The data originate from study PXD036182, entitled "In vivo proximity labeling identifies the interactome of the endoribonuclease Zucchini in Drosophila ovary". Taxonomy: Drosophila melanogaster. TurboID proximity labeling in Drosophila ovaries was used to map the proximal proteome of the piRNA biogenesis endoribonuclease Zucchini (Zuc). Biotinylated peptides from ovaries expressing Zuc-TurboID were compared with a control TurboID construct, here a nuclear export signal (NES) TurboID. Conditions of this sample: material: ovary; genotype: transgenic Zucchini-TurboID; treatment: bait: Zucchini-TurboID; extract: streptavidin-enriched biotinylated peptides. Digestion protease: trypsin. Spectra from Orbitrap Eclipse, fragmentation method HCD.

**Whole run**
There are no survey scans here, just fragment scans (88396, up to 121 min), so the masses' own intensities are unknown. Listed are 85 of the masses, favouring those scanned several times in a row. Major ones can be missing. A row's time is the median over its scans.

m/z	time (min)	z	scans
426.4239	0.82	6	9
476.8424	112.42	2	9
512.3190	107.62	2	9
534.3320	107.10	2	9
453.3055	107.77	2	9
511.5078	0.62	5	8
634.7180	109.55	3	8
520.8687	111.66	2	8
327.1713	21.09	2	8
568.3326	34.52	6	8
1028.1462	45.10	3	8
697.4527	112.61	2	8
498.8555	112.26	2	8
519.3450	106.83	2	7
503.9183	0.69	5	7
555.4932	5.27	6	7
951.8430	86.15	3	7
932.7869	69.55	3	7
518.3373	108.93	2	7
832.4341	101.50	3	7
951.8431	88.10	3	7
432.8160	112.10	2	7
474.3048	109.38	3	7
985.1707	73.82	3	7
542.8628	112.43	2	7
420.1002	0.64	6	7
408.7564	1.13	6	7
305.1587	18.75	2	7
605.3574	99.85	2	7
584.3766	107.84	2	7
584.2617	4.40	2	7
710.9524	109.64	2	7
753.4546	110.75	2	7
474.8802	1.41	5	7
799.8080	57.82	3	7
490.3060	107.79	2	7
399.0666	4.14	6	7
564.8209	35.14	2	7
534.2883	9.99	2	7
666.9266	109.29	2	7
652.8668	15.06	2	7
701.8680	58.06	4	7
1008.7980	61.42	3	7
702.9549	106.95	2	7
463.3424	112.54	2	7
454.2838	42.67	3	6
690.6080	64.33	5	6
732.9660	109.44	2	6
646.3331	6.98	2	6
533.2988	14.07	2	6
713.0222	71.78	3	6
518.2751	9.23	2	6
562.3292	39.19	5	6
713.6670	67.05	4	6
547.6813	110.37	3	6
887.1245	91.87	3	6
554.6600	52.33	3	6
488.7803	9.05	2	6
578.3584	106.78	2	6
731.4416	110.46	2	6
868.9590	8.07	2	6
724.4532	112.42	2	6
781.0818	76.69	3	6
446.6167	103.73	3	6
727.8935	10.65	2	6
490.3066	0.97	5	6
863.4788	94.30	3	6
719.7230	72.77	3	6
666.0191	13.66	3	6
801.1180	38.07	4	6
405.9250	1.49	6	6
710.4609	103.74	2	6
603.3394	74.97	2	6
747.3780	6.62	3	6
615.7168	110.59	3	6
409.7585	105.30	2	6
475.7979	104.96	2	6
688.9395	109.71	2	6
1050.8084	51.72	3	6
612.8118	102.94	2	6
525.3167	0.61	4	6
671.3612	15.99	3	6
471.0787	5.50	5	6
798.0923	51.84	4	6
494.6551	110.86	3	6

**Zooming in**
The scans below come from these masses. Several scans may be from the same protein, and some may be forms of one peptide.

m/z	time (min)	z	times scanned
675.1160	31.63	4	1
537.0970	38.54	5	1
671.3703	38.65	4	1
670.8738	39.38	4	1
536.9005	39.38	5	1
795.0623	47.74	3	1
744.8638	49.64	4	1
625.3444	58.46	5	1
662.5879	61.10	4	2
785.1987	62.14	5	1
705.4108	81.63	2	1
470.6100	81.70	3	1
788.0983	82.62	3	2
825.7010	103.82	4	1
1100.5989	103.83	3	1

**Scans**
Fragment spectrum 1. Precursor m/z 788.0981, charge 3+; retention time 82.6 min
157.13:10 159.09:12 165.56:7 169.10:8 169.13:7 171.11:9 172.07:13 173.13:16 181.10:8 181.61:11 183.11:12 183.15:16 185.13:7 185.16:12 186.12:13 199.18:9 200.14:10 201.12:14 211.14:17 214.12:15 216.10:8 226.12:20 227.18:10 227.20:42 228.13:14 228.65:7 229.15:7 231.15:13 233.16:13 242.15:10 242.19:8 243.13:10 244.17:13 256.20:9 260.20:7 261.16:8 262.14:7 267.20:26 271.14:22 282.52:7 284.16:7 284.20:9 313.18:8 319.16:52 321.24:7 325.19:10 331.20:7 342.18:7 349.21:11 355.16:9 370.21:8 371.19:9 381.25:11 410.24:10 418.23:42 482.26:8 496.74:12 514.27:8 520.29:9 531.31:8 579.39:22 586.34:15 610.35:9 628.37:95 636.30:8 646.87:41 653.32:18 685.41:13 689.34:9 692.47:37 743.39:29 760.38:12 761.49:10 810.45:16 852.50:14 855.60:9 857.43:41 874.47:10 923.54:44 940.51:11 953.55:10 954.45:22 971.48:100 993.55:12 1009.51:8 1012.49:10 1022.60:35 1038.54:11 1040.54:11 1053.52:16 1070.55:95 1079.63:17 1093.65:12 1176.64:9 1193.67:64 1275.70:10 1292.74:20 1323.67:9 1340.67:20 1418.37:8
Rank 1: [-17.0265]-QIIKLIC[+57.0215]AVGNVVNNDPIVGDK (99%)
From: Glycogen phosphorylase (Glyp, Q9XTL9)
Interpreted peaks: {"int AV": 171.11, "int GN": 172.07, "int PI-CO": 183.15, "int NV-CO": 186.12, "int II-CO": 199.18, "int PI": 211.14, "int NV": 214.12, "int II": 227.18, "int AVG": 228.13, "int IK": 242.19, "y2+": 262.14, "int VGN": 271.14, "int NVV": 313.18, "y3+": 319.16, "int AVGN": 342.18, "int VGNV": 370.21, "y4+": 418.23, "int PIVGD": 482.26, "y5+": 531.31, "b5+": 579.39, "y6-H2O+": 610.35, "y6+": 628.37, "b12++": 646.87, "b6+": 692.47, "y7+": 743.39, "b15++": 810.45, "b7+": 852.50, "y8+": 857.43, "b8+": 923.54, "y9-NH3+": 954.45, "y9+": 971.48, "b9+": 1022.60, "y10-NH3+": 1053.52, "y10+": 1070.55, "b10+": 1079.63, "b11-NH3+": 1176.64, "b11+": 1193.67, "b12-NH3+": 1275.70, "b12+": 1292.74, "y13+": 1340.67}

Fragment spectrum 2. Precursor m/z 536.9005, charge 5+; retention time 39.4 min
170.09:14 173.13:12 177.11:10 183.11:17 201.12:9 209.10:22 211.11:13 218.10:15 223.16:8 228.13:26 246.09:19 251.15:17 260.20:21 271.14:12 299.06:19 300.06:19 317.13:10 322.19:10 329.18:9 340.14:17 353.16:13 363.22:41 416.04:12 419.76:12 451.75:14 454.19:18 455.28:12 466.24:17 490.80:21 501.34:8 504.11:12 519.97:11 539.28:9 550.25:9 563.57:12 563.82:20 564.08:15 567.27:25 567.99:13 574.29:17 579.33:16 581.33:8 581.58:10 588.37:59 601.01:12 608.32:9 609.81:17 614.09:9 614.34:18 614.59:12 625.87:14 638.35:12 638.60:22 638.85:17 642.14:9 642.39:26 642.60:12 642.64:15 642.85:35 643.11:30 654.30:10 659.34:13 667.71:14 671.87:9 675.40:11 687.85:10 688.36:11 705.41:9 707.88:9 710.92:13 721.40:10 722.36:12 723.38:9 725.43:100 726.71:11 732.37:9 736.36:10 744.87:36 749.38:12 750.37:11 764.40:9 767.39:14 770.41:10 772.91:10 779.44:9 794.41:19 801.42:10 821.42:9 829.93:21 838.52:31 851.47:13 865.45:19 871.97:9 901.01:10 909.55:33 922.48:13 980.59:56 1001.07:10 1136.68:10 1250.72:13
Rank 1: INMAHLSIVGSHAVNGVAAIHSQILK (99%)
From: Glycogen phosphorylase (Glyp, Q9XTL9)
Interpreted peaks: {"int LS-CO": 173.13, "int LS-H2O": 183.11, "int LS": 201.12, "int AH": 209.10, "b2-NH3+": 211.11, "int NM-CO": 218.10, "int HL-CO": 223.16, "b2+": 228.13, "int NM": 246.09, "int HL": 251.15, "y2+": 260.20, "int VNG": 271.14, "int NMA": 317.13, "int AHL": 322.19, "int SQI": 329.18, "int MAH": 340.14, "int HSQ": 353.16, "y6++": 363.22, "y7++": 419.76, "int NMAH": 454.19, "y8++": 455.28, "int IHSQ": 466.24, "y9++": 490.80, "y4+": 501.34, "y15+++": 519.97, "a5+": 539.28, "b5-NH3+": 550.25, "b5+": 567.27, "y17+++": 567.99, "y5+": 588.37, "y18+++": 601.01, "y12++": 625.87, "y20+++": 667.71, "y13++": 675.40, "y21+++": 705.41, "y14++": 710.92, "y6+": 725.43, "b7-H2O+": 749.38, "b7+": 767.39, "b15++": 772.91, "y15++": 779.44, "b16++": 801.42, "y7+": 838.52, "y17++": 851.47, "y18++": 901.01, "y8+": 909.55, "y9+": 980.59, "y20++": 1001.07, "y11+": 1136.68, "y12+": 1250.72}

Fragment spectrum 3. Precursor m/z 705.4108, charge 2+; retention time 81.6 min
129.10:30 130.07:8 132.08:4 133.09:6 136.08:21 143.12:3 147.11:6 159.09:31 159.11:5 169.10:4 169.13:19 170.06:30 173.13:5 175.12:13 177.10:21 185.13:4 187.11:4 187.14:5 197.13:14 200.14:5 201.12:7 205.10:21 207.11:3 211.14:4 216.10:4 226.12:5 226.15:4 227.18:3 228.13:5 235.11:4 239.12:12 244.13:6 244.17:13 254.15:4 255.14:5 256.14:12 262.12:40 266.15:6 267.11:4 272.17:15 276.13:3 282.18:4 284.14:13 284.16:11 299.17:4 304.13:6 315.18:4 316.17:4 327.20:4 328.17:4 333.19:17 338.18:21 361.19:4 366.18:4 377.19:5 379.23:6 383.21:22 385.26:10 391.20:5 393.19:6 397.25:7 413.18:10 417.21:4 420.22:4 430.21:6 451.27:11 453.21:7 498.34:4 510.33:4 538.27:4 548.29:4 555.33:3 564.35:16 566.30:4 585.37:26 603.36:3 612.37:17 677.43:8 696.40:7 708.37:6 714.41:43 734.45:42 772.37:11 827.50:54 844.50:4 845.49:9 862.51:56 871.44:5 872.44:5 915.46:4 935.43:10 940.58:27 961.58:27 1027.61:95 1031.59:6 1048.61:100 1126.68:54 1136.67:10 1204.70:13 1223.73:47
Rank 1: WPVSLLESILPR (99%)
From: Glycogen phosphorylase (Glyp, Q9XTL9)
Interpreted peaks: {"Imm-W": 159.09, "y1+": 175.12, "y2-NH3+": 255.14, "a2+": 256.14, "int PVS-H2O": 266.15, "y2+": 272.17, "b2+": 284.14, "int PVS": 284.16, "b3+": 383.21, "y3+": 385.26, "int PVSL": 397.25, "y4+": 498.34, "int PVSLL": 510.33, "y10-NH3++": 555.33, "y5+": 585.37, "y11-H2O++": 603.36, "y11++": 612.37, "b6+": 696.40, "y6+": 714.41, "y7+": 827.50, "y8+": 940.58, "y9+": 1027.61, "y10+": 1126.68, "y11+": 1223.73}
Probably co-isolated: GFGVSVQGIIIYR, charge 2, m/z 704.90; its peaks: b2+ 205.10, b3+ 262.12, y2+ 338.18, b4+ 361.19, y3+ 451.27, y4+ 564.35, y5+ 677.43, y6+ 734.45, y7+ 862.51, y8+ 961.58, y9+ 1048.61, y11+ 1204.70

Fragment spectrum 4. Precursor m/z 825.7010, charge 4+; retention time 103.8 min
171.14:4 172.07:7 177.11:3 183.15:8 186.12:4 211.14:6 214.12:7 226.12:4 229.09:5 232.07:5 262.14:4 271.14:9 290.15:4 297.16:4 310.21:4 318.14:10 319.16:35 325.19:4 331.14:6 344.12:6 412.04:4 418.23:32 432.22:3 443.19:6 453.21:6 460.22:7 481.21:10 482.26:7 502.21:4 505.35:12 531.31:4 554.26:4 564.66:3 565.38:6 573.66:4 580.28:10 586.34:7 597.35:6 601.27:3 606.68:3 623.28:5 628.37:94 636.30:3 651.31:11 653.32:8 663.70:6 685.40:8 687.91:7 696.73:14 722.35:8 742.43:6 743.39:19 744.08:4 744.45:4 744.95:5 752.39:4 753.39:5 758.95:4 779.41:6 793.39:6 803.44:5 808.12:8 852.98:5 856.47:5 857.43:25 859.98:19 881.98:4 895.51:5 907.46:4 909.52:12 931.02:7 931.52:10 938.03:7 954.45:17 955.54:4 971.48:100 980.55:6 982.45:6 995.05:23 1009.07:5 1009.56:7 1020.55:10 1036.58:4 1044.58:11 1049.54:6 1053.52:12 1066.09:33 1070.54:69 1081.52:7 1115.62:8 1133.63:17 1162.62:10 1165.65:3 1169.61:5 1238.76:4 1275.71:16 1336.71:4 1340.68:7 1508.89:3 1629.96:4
Relative to scan 1, this peptide measures about 937.50 Da heavier. Recurring here: scan 1's y4+, y5+, y6+, y7+, y8+, y9+, y10+ and y13+. Moved by the same mass, divided by the ion's charge: that scan's b6+ to 1629.96 (b15+ here), b12++ to 1115.62 (b21++ here).
Rank 1: AAPGYYVAKQIIKLIC[+57.0215]AVGNVVNNDPIVGDK (99%)
From: Glycogen phosphorylase (Glyp, Q9XTL9)
Interpreted peaks: {"int GN": 172.07, "int PI-CO": 183.15, "int NV-CO": 186.12, "int PI": 211.14, "int NV": 214.12, "int APG": 226.12, "int NN": 229.09, "int C[+57.0215]A": 232.07, "y2+": 262.14, "int VGN": 271.14, "b4+": 297.16, "int PIV": 310.21, "int PGY": 318.14, "y3+": 319.16, "int C[+57.0215]AV": 331.14, "int NND": 344.12, "y4+": 418.23, "a5+": 432.22, "int VNND": 443.19, "b5+": 460.22, "int PGYY": 481.21, "int PIVGD": 482.26, "y5+": 531.31, "int PGYYV": 580.28, "b6+": 623.28, "y6+": 628.37, "int PGYYVA": 651.31, "b7+": 722.35, "y7+": 743.39, "b21+++": 744.08, "b14++": 758.95, "b8+": 793.39, "y8+": 857.43, "b16++": 895.51, "b17++": 931.02, "b17++ isotope": 931.52, "y9-NH3+": 954.45, "y9+": 971.48, "b18++": 980.55, "b19++": 1009.07, "b19++ isotope": 1009.56, "b10+": 1049.54, "y10-NH3+": 1053.52, "b20++": 1066.09, "y10+": 1070.54, "b21++": 1115.62, "b11+": 1162.62, "y11+": 1169.61, "b12+": 1275.71, "b25++": 1336.71, "y13+": 1340.68, "b15+": 1629.96}

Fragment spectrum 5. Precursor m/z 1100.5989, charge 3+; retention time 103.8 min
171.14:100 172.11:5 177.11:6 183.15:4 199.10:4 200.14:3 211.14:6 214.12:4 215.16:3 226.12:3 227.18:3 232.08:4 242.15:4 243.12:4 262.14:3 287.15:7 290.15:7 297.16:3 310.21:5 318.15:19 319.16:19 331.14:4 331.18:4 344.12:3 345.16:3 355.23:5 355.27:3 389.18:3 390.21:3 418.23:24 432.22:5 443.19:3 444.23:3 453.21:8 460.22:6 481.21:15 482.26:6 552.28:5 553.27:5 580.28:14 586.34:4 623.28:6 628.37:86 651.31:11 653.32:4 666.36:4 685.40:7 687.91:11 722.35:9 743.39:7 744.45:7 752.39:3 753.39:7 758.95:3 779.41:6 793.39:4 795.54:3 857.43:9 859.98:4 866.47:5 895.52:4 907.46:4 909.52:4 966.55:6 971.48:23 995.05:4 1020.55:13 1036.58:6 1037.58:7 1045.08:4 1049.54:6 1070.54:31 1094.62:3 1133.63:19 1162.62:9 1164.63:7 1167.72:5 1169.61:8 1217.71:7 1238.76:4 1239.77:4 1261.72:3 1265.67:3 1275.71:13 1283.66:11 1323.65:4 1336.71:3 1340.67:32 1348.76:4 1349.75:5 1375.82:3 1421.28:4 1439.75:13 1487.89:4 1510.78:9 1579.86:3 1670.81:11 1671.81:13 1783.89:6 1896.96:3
Same neutral mass as scan 4, at another charge and at about the same time. Shared peaks include scan 4's y4+, y6+, y7+, y8+, y9+, y10+, y11+ and y13+.
Rank 1: AAPGYYVAKQIIKLIC[+57.0215]AVGNVVNNDPIVGDK (99%)
From: Glycogen phosphorylase (Glyp, Q9XTL9)
Interpreted peaks: {"int PI-CO": 183.15, "int AK": 200.14, "int PI": 211.14, "int NV": 214.12, "int APG": 226.12, "int II": 227.18, "int C[+57.0215]A": 232.08, "int QI": 242.15, "y2+": 262.14, "b4+": 297.16, "int PIV": 310.21, "int PGY": 318.15, "y3+": 319.16, "int C[+57.0215]AV": 331.14, "int NND": 344.12, "int IC[+57.0215]A": 345.16, "int QII": 355.23, "int IIK": 355.27, "int APGY": 389.18, "y4+": 418.23, "a5+": 432.22, "int VNND": 443.19, "int IC[+57.0215]AV": 444.23, "b5+": 460.22, "int PGYY": 481.21, "int PIVGD": 482.26, "int PGYYV": 580.28, "b6+": 623.28, "y6+": 628.37, "int PGYYVA": 651.31, "b7+": 722.35, "y7+": 743.39, "b14++": 758.95, "b8+": 793.39, "y8+": 857.43, "y9+": 971.48, "b10+": 1049.54, "y10+": 1070.54, "b11+": 1162.62, "y11+": 1169.61, "b12+": 1275.71, "y12+": 1283.66, "y13-NH3+": 1323.65, "b25++": 1336.71, "y13+": 1340.67, "y14+": 1439.75, "y15+": 1510.78, "y16+": 1670.81, "y16+ isotope": 1671.81, "y17+": 1783.89}

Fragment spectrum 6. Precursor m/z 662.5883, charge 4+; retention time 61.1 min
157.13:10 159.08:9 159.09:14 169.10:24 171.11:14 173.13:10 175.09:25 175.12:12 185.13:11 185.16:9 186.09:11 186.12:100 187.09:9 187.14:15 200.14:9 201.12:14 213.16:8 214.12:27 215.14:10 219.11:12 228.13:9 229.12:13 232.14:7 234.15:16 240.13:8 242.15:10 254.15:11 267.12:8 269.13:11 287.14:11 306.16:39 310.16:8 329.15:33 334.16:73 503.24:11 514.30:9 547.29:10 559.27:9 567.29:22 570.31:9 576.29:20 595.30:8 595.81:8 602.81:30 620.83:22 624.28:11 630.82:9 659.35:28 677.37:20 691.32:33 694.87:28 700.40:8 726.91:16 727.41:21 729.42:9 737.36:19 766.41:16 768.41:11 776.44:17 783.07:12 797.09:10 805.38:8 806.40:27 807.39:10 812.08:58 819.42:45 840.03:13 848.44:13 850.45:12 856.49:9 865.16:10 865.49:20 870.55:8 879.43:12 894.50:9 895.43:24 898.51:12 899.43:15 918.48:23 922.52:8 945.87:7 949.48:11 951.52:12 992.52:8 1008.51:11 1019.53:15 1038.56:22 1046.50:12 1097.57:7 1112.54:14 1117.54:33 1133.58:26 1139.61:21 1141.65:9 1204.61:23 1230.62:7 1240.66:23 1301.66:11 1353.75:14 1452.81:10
Rank 1: NVSTLRDYYFALANTVKDNMVGR (99%)
From: Glycogen phosphorylase (Glyp, Q9XTL9)
Interpreted peaks: {"y1+": 175.12, "a2+": 186.12, "b2+": 214.12, "y2+": 232.14, "int ANT-H2O": 269.13, "int ANT": 287.14, "y5-NH3+": 559.27, "y10++": 567.29, "y5+": 576.29, "y11++": 602.81, "y12++": 659.35, "y6+": 691.32, "y13++": 694.87, "y14++": 768.41, "y20+++": 783.07, "b14-NH3++": 806.40, "y21+++": 812.08, "y7+": 819.42, "y8+": 918.48, "b8+": 949.48, "y9+": 1019.53, "b9+": 1112.54, "y10+": 1133.58, "y11+": 1204.61}

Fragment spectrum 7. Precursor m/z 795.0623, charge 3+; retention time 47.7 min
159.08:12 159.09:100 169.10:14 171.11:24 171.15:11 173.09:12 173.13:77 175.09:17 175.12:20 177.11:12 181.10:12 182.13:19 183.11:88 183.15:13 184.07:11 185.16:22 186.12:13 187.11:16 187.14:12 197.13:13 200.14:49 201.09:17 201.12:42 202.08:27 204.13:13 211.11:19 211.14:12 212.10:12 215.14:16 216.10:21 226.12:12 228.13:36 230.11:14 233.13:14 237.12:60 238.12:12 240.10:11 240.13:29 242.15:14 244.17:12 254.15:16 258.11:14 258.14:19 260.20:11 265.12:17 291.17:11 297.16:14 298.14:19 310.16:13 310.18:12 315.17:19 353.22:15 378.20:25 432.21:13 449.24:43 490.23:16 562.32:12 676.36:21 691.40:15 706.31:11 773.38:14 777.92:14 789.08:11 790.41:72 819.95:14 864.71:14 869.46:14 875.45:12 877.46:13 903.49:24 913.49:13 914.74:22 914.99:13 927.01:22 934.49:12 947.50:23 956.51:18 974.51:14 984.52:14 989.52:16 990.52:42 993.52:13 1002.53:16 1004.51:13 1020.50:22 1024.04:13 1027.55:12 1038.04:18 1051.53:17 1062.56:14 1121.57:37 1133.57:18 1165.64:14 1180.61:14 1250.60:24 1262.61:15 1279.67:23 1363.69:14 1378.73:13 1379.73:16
Rank 1: TYQNQAKWLEMSINNIASSGK (99%)
From: Glycogen phosphorylase (Glyp, Q9XTL9)
Interpreted peaks: {"Imm-W": 159.09, "y2-H2O+": 186.12, "y2-NH3+": 187.11, "y2+": 204.13, "a2+": 237.12, "b2+": 265.12, "y3+": 291.17, "int SIN-H2O": 297.16, "int SIN": 315.17, "y4+": 378.20, "y5-NH3+": 432.21, "y5+": 449.24, "y6+": 562.32, "y7+": 676.36, "b6+": 706.31, "y8-NH3+": 773.38, "y8+": 790.41, "y9+": 903.49, "y10+": 990.52, "b8+": 1020.50, "y19-NH3++": 1051.53, "y11+": 1121.57, "b9+": 1133.57, "y12+": 1250.60, "b10+": 1262.61, "y13+": 1363.69}

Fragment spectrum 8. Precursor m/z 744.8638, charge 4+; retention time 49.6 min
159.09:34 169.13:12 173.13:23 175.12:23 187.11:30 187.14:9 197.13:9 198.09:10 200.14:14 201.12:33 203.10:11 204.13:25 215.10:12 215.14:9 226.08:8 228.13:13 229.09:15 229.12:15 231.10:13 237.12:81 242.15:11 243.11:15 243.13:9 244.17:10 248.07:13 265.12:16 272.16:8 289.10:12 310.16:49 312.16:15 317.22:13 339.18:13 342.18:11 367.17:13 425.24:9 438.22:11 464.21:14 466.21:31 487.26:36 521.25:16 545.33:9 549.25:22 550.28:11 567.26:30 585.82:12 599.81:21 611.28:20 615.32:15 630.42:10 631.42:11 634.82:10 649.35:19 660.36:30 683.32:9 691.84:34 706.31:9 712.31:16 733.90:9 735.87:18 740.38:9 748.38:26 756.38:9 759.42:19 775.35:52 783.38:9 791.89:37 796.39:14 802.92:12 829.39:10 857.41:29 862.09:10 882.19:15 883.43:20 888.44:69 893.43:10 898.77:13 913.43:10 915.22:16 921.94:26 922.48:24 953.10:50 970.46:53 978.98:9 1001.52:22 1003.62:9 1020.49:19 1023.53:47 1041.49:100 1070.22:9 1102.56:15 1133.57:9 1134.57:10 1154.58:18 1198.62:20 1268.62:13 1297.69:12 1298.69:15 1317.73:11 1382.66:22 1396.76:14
Rank 1: TYQNQAKWLEMSINNIASSGKFSSDR selected as M+1 (99%)
From: Glycogen phosphorylase (Glyp, Q9XTL9)
Interpreted peaks: {"Imm-W": 159.09, "y1+": 175.12, "a2+": 237.12, "b2+": 265.12, "int IAS": 272.16, "int INN": 342.18, "y4+": 464.21, "y10++": 521.25, "y5+": 611.28, "y12++": 634.82, "y13-NH3++": 683.32, "y13++": 691.84, "b6+": 706.31, "y14++": 748.38, "y15-NH3++": 783.38, "y15++": 791.89, "y7+": 796.39, "y16++": 857.41, "y8+": 883.43, "y17-NH3++": 913.43, "y17++": 921.94, "y9+": 970.46, "b8+": 1020.49, "y10+": 1041.49, "b9+": 1133.57, "b9+ isotope": 1134.57, "y11+": 1154.58, "y12+": 1268.62, "y13+": 1382.66}

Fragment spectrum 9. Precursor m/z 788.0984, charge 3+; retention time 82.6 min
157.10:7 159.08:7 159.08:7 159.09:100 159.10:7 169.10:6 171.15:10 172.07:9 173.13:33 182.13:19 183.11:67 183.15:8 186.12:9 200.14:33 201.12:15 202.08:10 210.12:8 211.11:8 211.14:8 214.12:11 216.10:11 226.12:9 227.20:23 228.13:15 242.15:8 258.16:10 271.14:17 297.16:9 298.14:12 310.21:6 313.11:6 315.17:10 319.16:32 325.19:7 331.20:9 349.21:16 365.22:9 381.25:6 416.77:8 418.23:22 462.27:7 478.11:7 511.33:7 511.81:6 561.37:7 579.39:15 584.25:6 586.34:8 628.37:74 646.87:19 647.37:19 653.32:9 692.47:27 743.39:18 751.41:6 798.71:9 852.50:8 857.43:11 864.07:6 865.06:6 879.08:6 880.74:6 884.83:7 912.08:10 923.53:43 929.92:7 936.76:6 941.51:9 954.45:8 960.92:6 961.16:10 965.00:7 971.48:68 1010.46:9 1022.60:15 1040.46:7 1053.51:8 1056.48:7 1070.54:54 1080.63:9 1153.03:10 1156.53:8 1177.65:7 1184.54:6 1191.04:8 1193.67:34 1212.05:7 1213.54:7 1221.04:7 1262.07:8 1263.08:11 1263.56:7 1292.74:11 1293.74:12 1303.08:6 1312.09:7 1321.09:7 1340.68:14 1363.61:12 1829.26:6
The same precursor as scan 1 and at about the same time. Recurring here: scan 1's y3+, y4+, y6+, y7+, y8+, y9+, y10+ and y13+.
Rank 1: [-17.0265]-QIIKLIC[+57.0215]AVGNVVNNDPIVGDK (99%)
From: Glycogen phosphorylase (Glyp, Q9XTL9)
Interpreted peaks: {"int AVG": 228.13, "int VGN": 271.14, "a3+": 310.21, "y3+": 319.16, "y4+": 418.23, "b8++": 462.27, "b9++": 511.81, "b5-H2O+": 561.37, "b5+": 579.39, "y6+": 628.37, "b12++": 646.87, "b12++ isotope": 647.37, "b6+": 692.47, "y7+": 743.39, "b7+": 852.50, "y8+": 857.43, "b8+": 923.53, "y9-NH3+": 954.45, "y9+": 971.48, "b9+": 1022.60, "y10-NH3+": 1053.51, "y10+": 1070.54, "b11+": 1193.67, "b12+": 1292.74, "b12+ isotope": 1293.74, "y13+": 1340.68}

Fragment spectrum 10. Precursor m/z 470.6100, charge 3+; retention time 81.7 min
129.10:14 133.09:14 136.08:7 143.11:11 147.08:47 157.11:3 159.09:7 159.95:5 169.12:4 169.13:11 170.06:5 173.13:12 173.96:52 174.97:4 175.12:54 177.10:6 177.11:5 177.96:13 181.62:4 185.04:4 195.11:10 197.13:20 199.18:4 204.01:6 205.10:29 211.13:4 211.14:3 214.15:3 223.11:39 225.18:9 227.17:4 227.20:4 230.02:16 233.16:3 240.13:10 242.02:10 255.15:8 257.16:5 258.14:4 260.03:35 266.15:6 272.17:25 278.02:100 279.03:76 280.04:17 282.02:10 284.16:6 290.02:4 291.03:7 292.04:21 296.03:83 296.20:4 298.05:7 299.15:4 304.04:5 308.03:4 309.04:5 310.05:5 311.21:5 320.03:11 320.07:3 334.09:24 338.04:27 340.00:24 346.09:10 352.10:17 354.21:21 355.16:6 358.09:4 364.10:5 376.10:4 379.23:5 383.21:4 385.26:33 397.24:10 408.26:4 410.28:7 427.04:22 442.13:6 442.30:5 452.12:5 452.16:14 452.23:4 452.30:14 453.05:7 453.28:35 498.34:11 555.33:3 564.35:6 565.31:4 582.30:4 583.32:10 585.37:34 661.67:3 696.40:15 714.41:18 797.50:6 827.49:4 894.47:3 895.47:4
Same neutral mass as scan 3, in a different charge state and at about the same time. Shared peaks include that scan's b6+, y1+, y2+, y3+, y4+, y5+, y6+ and y7+.
Rank 1: WPVSLLESILPR (99%)
From: Glycogen phosphorylase (Glyp, Q9XTL9)
Interpreted peaks: {"y1-H2O+": 157.11, "Imm-W": 159.09, "y1+": 175.12, "y2-NH3+": 255.15, "y2+": 272.17, "b3+": 383.21, "y3+": 385.26, "b4-H2O+": 452.23, "y4+": 498.34, "y10-NH3++": 555.33, "b5-H2O+": 565.31, "b5+": 583.32, "y5+": 585.37, "b6+": 696.40, "y6+": 714.41, "y7+": 827.49, "b8-H2O+": 894.47}

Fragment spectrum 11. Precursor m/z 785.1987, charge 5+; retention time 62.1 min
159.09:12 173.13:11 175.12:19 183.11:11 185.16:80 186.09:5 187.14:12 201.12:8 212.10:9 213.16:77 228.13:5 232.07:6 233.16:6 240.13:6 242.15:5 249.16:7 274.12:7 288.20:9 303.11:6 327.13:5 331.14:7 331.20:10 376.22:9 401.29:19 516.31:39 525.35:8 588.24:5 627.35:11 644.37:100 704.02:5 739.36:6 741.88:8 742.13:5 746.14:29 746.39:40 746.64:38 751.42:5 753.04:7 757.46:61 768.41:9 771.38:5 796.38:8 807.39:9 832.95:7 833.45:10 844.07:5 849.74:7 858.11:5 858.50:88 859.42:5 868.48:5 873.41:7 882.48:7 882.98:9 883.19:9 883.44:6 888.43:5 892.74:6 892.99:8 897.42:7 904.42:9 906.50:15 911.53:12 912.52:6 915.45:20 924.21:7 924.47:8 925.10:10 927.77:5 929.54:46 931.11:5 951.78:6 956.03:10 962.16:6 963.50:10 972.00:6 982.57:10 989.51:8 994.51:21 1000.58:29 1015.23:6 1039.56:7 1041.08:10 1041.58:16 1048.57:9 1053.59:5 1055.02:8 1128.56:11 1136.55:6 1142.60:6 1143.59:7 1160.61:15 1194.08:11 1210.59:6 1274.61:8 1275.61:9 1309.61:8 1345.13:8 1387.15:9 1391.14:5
Rank 1: VLYPNDNFFEGKELRLKQEYFMC[+57.0215]AATLQDIIR (90%)
From: Glycogen phosphorylase (Glyp, Q9XTL9)
Interpreted peaks: {"y1+": 175.12, "a2+": 185.16, "int PN": 212.10, "b2+": 213.16, "int C[+57.0215]A": 232.07, "int LQ": 242.15, "y2+": 288.20, "int C[+57.0215]AA": 303.11, "int PND": 327.13, "b3+": 376.22, "y3+": 401.29, "y4+": 516.31, "int PNDNF": 588.24, "y5-NH3+": 627.35, "y5+": 644.37, "y6+": 757.46, "y7+": 858.50, "y8-H2O+": 911.53, "y8-NH3+": 912.52, "y8+": 929.54, "y9-H2O+": 982.57, "y9+": 1000.58, "y10-H2O+": 1142.60, "y10-H2O+ isotope": 1143.59, "y10+": 1160.61}

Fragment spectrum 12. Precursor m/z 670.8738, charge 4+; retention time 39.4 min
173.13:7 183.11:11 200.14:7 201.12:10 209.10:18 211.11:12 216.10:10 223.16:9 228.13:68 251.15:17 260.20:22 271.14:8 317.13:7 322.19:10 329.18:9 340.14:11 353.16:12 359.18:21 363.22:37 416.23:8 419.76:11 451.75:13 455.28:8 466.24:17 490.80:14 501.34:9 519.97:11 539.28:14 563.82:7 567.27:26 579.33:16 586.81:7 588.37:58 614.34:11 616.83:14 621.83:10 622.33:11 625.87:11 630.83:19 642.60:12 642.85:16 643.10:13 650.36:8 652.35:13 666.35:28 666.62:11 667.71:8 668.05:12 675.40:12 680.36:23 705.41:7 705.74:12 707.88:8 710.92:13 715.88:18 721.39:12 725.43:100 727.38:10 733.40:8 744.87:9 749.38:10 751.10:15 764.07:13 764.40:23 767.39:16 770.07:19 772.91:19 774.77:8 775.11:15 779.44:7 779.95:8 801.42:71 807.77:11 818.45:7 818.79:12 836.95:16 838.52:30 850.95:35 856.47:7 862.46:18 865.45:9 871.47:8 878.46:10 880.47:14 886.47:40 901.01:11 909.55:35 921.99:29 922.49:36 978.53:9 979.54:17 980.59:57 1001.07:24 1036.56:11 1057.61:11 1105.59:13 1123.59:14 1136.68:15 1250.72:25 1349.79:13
The same neutral mass as scan 2, in a different charge state and at about the same time. Recurring here: that scan's y13++, y14++, y15++, y15+++, y18++, y20++, y20+++ and y21+++.
Rank 1: INMAHLSIVGSHAVNGVAAIHSQILK (99%)
From: Glycogen phosphorylase (Glyp, Q9XTL9)
Interpreted peaks: {"int LS-CO": 173.13, "int LS-H2O": 183.11, "a2+": 200.14, "int LS": 201.12, "int AH": 209.10, "b2-NH3+": 211.11, "int SQ": 216.10, "int HL-CO": 223.16, "b2+": 228.13, "int HL": 251.15, "y2+": 260.20, "int VNG": 271.14, "int NMA": 317.13, "int AHL": 322.19, "int SQI": 329.18, "int MAH": 340.14, "int HSQ": 353.16, "b3+": 359.18, "y6++": 363.22, "y7++": 419.76, "y8++": 455.28, "int IHSQ": 466.24, "y9++": 490.80, "y4+": 501.34, "y15+++": 519.97, "a5+": 539.28, "b5+": 567.27, "y5+": 588.37, "b12-H2O++": 621.83, "b12-H2O++ isotope": 622.33, "y12++": 625.87, "b12++": 630.83, "y25++++": 642.60, "y25++++ isotope": 642.85, "y25++++ 2nd isotope": 643.10, "b13++": 666.35, "parent-NH3++++": 666.62, "y20+++": 667.71, "y20+++ isotope": 668.05, "y13++": 675.40, "b6+": 680.36, "y21+++": 705.41, "y21+++ isotope": 705.74, "y14++": 710.92, "b14++": 715.88, "y6+": 725.43, "b22+++": 727.38, "b7-H2O+": 749.38, "y22+++": 751.10, "b7+": 767.39, "b23+++": 770.07, "b15++": 772.91, "y23+++": 774.77, "y23+++ isotope": 775.11, "y15++": 779.44, "y15++ isotope": 779.95, "b16++": 801.42, "b24+++": 807.77, "y24+++": 818.45, "y24+++ isotope": 818.79, "y7+": 838.52, "b17++": 850.95, "y25+++": 856.47, "b8-H2O+": 862.46, "b8+": 880.47, "b18++": 886.47, "y18++": 901.01, "y8+": 909.55, "b19++": 921.99, "b19++ isotope": 922.49, "b20++": 978.53, "b9+": 979.54, "y9+": 980.59, "y20++": 1001.07, "b10+": 1036.56, "y21++": 1057.61, "b11-H2O+": 1105.59, "b11+": 1123.59, "y11+": 1136.68, "y12+": 1250.72, "y13+": 1349.79}

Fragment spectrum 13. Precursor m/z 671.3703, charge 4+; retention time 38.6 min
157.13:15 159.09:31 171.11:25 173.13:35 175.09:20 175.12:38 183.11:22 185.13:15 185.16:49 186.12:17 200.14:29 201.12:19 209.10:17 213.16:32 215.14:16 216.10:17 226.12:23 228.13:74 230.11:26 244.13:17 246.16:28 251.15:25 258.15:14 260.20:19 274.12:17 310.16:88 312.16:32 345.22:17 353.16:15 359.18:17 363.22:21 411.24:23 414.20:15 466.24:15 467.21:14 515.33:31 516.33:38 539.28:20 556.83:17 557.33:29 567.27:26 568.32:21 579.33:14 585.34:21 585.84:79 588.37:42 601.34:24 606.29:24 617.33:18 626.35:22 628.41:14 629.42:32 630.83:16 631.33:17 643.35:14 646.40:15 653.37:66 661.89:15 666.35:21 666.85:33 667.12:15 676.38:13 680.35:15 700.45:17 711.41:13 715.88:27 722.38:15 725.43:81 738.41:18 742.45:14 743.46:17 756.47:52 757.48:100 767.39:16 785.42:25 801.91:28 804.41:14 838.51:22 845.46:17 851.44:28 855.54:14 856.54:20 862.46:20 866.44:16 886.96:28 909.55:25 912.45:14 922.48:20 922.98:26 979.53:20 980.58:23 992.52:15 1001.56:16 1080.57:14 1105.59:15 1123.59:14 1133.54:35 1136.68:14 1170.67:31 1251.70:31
Rank 1: INMAHLSIVGSHAVN[+0.9840]GVAAIHSQILK selected as M+1 (90%)
From: Glycogen phosphorylase (Glyp, Q9XTL9)
Interpreted peaks: {"a2+": 200.14, "int VGS-H2O": 226.12, "b2+": 228.13, "int VGS": 244.13, "y2+": 260.20, "int HSQ": 353.16, "b3+": 359.18, "y6++": 363.22, "int IHSQ": 466.24, "a5+": 539.28, "b5+": 567.27, "y17+++": 568.32, "y5+": 588.37, "y18+++": 601.34, "y12++": 626.35, "b12++": 630.83, "b12++ isotope": 631.33, "b13++": 666.35, "b13++ isotope": 666.85, "b6+": 680.35, "y14++": 711.41, "b14++": 715.88, "y6+": 725.43, "b7+": 767.39, "b16++": 801.91, "y7+": 838.51, "b17++": 851.44, "b8-H2O+": 862.46, "b18++": 886.96, "y8+": 909.55, "b19++": 922.48, "b19++ isotope": 922.98, "b9+": 979.53, "y9+": 980.58, "y20++": 1001.56, "b11-H2O+": 1105.59, "b11+": 1123.59, "y11+": 1136.68, "y12+": 1251.70}

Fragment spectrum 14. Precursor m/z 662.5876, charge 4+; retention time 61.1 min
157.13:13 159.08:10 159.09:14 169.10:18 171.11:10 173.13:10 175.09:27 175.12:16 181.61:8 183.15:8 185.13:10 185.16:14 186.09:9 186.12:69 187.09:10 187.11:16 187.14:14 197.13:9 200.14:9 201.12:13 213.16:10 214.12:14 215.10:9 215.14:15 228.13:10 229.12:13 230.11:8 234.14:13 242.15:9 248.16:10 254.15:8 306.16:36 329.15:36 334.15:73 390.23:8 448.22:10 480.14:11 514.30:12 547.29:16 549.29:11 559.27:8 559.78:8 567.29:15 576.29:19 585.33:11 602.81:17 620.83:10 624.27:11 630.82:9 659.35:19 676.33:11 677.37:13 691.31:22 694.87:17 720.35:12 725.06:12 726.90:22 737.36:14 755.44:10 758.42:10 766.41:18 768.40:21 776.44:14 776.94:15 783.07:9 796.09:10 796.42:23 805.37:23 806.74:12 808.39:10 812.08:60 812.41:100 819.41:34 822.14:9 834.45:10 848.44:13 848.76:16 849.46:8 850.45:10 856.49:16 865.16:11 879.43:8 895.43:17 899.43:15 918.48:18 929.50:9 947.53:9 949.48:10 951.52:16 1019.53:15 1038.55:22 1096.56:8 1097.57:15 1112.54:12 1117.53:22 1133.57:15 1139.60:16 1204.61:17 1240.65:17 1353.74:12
The same precursor as scan 6 and at about the same time. Recurring here: that scan's y10++, y11+, y11++, y12++, y13++, y14++, y20+++ and y21+++.
Rank 1: NVSTLRDYYFALANTVKDNMVGR (99%)
From: Glycogen phosphorylase (Glyp, Q9XTL9)
Interpreted peaks: {"y1+": 175.12, "a2+": 186.12, "b2+": 214.12, "y5-NH3+": 559.27, "y10++": 567.29, "y5+": 576.29, "y11++": 602.81, "y12++": 659.35, "y6+": 691.31, "y13++": 694.87, "y14++": 768.40, "y20+++": 783.07, "y21+++": 812.08, "y21+++ isotope": 812.41, "y7+": 819.41, "y8+": 918.48, "b8+": 949.48, "y9+": 1019.53, "b9+": 1112.54, "y10+": 1133.57, "y11+": 1204.61}
Probably co-isolated: KFGDVEEIDVVC[+57.0215]SKAVLAFVTFKQSDAATK, charge 5, m/z 661.35; its peaks: y2+ 248.16, y4+ 390.23, b4+ 448.22, b5+ 547.29, b6+ 676.33, y7+ 720.35, b7+ 805.37, y8+ 848.44, y10+ 1096.56

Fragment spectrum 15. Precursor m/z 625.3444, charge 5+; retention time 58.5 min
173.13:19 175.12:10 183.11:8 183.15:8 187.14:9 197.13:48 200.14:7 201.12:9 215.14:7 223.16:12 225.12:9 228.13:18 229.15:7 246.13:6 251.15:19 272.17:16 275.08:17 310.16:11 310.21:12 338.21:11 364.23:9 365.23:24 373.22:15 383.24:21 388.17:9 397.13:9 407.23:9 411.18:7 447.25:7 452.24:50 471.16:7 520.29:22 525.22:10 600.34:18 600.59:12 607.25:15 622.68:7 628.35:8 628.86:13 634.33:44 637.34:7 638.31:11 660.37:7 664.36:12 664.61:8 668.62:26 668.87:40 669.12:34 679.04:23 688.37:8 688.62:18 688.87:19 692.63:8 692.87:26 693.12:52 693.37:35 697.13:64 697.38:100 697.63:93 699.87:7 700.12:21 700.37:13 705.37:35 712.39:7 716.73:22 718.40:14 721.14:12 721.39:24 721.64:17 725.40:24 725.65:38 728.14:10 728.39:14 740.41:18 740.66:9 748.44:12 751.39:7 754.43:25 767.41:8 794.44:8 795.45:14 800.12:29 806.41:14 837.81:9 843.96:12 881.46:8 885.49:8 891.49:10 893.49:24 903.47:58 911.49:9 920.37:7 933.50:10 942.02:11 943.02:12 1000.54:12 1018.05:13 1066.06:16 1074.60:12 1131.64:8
Rank 1: [-17.0265]-QLLNC[+57.0215]LHIITLYNRIKKDPTANFTPR (99%)
From: Glycogen phosphorylase (Glyp, Q9XTL9)
Interpreted peaks: {"y1+": 175.12, "a2+": 197.13, "b2+": 225.12, "y2+": 272.17, "a3+": 310.21, "b3+": 338.21, "int LHI": 364.23, "y3+": 373.22, "int LNC[+57.0215]": 388.17, "int C[+57.0215]LH": 411.18, "y8++": 452.24, "y4+": 520.29, "int NC[+57.0215]LH": 525.22, "y5+": 634.33, "y17+++": 679.04, "y6+": 705.37, "y18+++": 716.73, "y19+++": 754.43, "y20+++": 800.12, "y7+": 806.41, "y21+++": 837.81, "y8+": 903.47, "y17++": 1018.05, "y18++": 1074.60}

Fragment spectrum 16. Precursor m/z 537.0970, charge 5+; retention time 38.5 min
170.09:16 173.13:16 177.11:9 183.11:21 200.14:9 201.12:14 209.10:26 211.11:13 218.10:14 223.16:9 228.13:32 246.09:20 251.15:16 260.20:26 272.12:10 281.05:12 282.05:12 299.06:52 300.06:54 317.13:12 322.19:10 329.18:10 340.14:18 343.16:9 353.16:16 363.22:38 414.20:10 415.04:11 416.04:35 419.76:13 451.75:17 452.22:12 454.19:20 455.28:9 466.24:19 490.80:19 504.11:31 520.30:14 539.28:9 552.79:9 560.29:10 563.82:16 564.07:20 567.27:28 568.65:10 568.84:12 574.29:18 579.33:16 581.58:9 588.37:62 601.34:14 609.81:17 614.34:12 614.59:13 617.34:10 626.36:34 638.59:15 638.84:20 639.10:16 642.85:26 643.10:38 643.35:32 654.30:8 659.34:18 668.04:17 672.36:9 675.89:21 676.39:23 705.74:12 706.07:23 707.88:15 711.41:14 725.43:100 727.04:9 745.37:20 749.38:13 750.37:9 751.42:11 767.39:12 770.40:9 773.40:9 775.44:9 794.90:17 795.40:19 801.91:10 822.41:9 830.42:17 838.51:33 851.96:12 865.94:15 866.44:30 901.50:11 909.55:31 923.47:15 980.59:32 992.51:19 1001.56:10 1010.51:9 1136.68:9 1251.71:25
Compared with scan 2, this peptide measures about 0.98 Da heavier. The peaks in common include that scan's y6++, y7+, y7++, y8+, y8++, y9+, y9++ and y11+. Shifted by that mass, divided by the ion's charge: that scan's b15++ to 773.40, b16++ to 801.91, y12+ to 1251.71, y12++ to 626.36, y13++ to 675.89.
Rank 1: INMAHLSIVGSHAVN[+0.9840]GVAAIHSQILK (99%)
From: Glycogen phosphorylase (Glyp, Q9XTL9)
Interpreted peaks: {"a2+": 200.14, "b2-NH3+": 211.11, "b2+": 228.13, "y2+": 260.20, "int VN[+0.9840]G": 272.12, "int NMA": 317.13, "int AHL": 322.19, "int SQI": 329.18, "int MAH": 340.14, "int AVN[+0.9840]G": 343.16, "int HSQ": 353.16, "y6++": 363.22, "y7++": 419.76, "int NMAH": 454.19, "y8++": 455.28, "int IHSQ": 466.24, "y9++": 490.80, "y15+++": 520.30, "a5+": 539.28, "b5+": 567.27, "y11++": 568.84, "y5+": 588.37, "y18+++": 601.34, "y12++": 626.36, "y20+++": 668.04, "y13++": 675.89, "y13++ isotope": 676.39, "y21+++": 705.74, "y21+++ isotope": 706.07, "y14++": 711.41, "y6+": 725.43, "b7-H2O+": 749.38, "y22+++": 751.42, "b7+": 767.39, "b23+++": 770.40, "b15++": 773.40, "b16++": 801.91, "y7+": 838.51, "y17++": 851.96, "y18++": 901.50, "y8+": 909.55, "y9+": 980.59, "y20++": 1001.56, "y11+": 1136.68, "y12+": 1251.71}

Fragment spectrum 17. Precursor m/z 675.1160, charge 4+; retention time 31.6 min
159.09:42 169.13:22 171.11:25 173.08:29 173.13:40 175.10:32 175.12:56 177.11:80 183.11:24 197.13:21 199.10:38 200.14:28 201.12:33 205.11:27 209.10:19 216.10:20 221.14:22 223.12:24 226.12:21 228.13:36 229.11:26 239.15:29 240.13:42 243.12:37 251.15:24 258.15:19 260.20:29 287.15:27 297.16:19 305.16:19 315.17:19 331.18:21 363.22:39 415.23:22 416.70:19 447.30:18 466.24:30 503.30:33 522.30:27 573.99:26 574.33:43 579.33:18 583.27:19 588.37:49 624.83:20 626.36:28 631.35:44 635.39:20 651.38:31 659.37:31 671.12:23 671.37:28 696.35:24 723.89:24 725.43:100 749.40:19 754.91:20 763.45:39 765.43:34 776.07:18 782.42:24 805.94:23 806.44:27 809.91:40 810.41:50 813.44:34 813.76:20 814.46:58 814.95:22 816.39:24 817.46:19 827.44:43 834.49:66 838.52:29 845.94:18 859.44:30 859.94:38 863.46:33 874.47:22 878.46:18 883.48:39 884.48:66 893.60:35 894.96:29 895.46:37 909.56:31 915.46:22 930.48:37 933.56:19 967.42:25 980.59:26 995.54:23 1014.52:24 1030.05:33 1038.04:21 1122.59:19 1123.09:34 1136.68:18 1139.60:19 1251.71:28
Compared with scan 16, the neutral mass is about 15.99 Da heavier. The peaks in common include that scan's y6+, y6++, y7+, y8+, y9+, y11+, y12+ and y12++. Shifted by that mass, divided by the ion's charge: that scan's b5+ to 583.27, b16++ to 809.91.
Rank 1: INM[+15.9949]AHLSIVGSHAVN[+0.9840]GVAAIHSQILK (98%)
From: Glycogen phosphorylase (Glyp, Q9XTL9)
Interpreted peaks: {"a2+": 200.14, "b2+": 228.13, "y2+": 260.20, "y6++": 363.22, "int IHSQ": 466.24, "b5+": 583.27, "y5+": 588.37, "y12++": 626.36, "b6+": 696.35, "b14++": 723.89, "y6+": 725.43, "b16++": 809.91, "b16++ isotope": 810.41, "y16-H2O++": 814.46, "y16-NH3++": 814.95, "y7+": 838.52, "b17++": 859.44, "b17++ isotope": 859.94, "b8-H2O+": 878.46, "b18++": 894.96, "b18++ isotope": 895.46, "y8+": 909.56, "b19++": 930.48, "y9+": 980.59, "b9+": 995.54, "y11+": 1136.68, "b11+": 1139.60, "y12+": 1251.71}

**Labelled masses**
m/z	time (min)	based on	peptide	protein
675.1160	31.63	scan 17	INM[+15.9949]AHLSIVGSHAVN[+0.9840]GVAAIHSQILK	Glyp
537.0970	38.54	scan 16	INMAHLSIVGSHAVN[+0.9840]GVAAIHSQILK	Glyp
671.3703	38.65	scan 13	INMAHLSIVGSHAVN[+0.9840]GVAAIHSQILK selected as M+1	Glyp
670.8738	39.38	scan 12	INMAHLSIVGSHAVNGVAAIHSQILK	Glyp
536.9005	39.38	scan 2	INMAHLSIVGSHAVNGVAAIHSQILK	Glyp
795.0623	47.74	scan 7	TYQNQAKWLEMSINNIASSGK	Glyp
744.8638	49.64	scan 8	TYQNQAKWLEMSINNIASSGKFSSDR selected as M+1	Glyp
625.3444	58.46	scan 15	[-17.0265]-QLLNC[+57.0215]LHIITLYNRIKKDPTANFTPR	Glyp
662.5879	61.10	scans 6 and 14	NVSTLRDYYFALANTVKDNMVGR	Glyp
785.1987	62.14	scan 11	VLYPNDNFFEGKELRLKQEYFMC[+57.0215]AATLQDIIR	Glyp
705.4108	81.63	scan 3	WPVSLLESILPR	Glyp
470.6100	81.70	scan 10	WPVSLLESILPR	Glyp
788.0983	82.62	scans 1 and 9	[-17.0265]-QIIKLIC[+57.0215]AVGNVVNNDPIVGDK	Glyp
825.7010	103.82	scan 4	AAPGYYVAKQIIKLIC[+57.0215]AVGNVVNNDPIVGDK	Glyp
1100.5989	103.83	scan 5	AAPGYYVAKQIIKLIC[+57.0215]AVGNVVNNDPIVGDK	Glyp

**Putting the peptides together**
- Scans 1, 2, 3, 4, 5, 6, 7, 8, 9, 10, 11, 12, 13, 14, 15, 16 and 17: 9 peptides of Glycogen phosphorylase (Glyp, Q9XTL9). These scans cover residues 45-67, 279-310, 388-399, 440-465, 577-602, 610-640 and 791-816 of its 844 residues.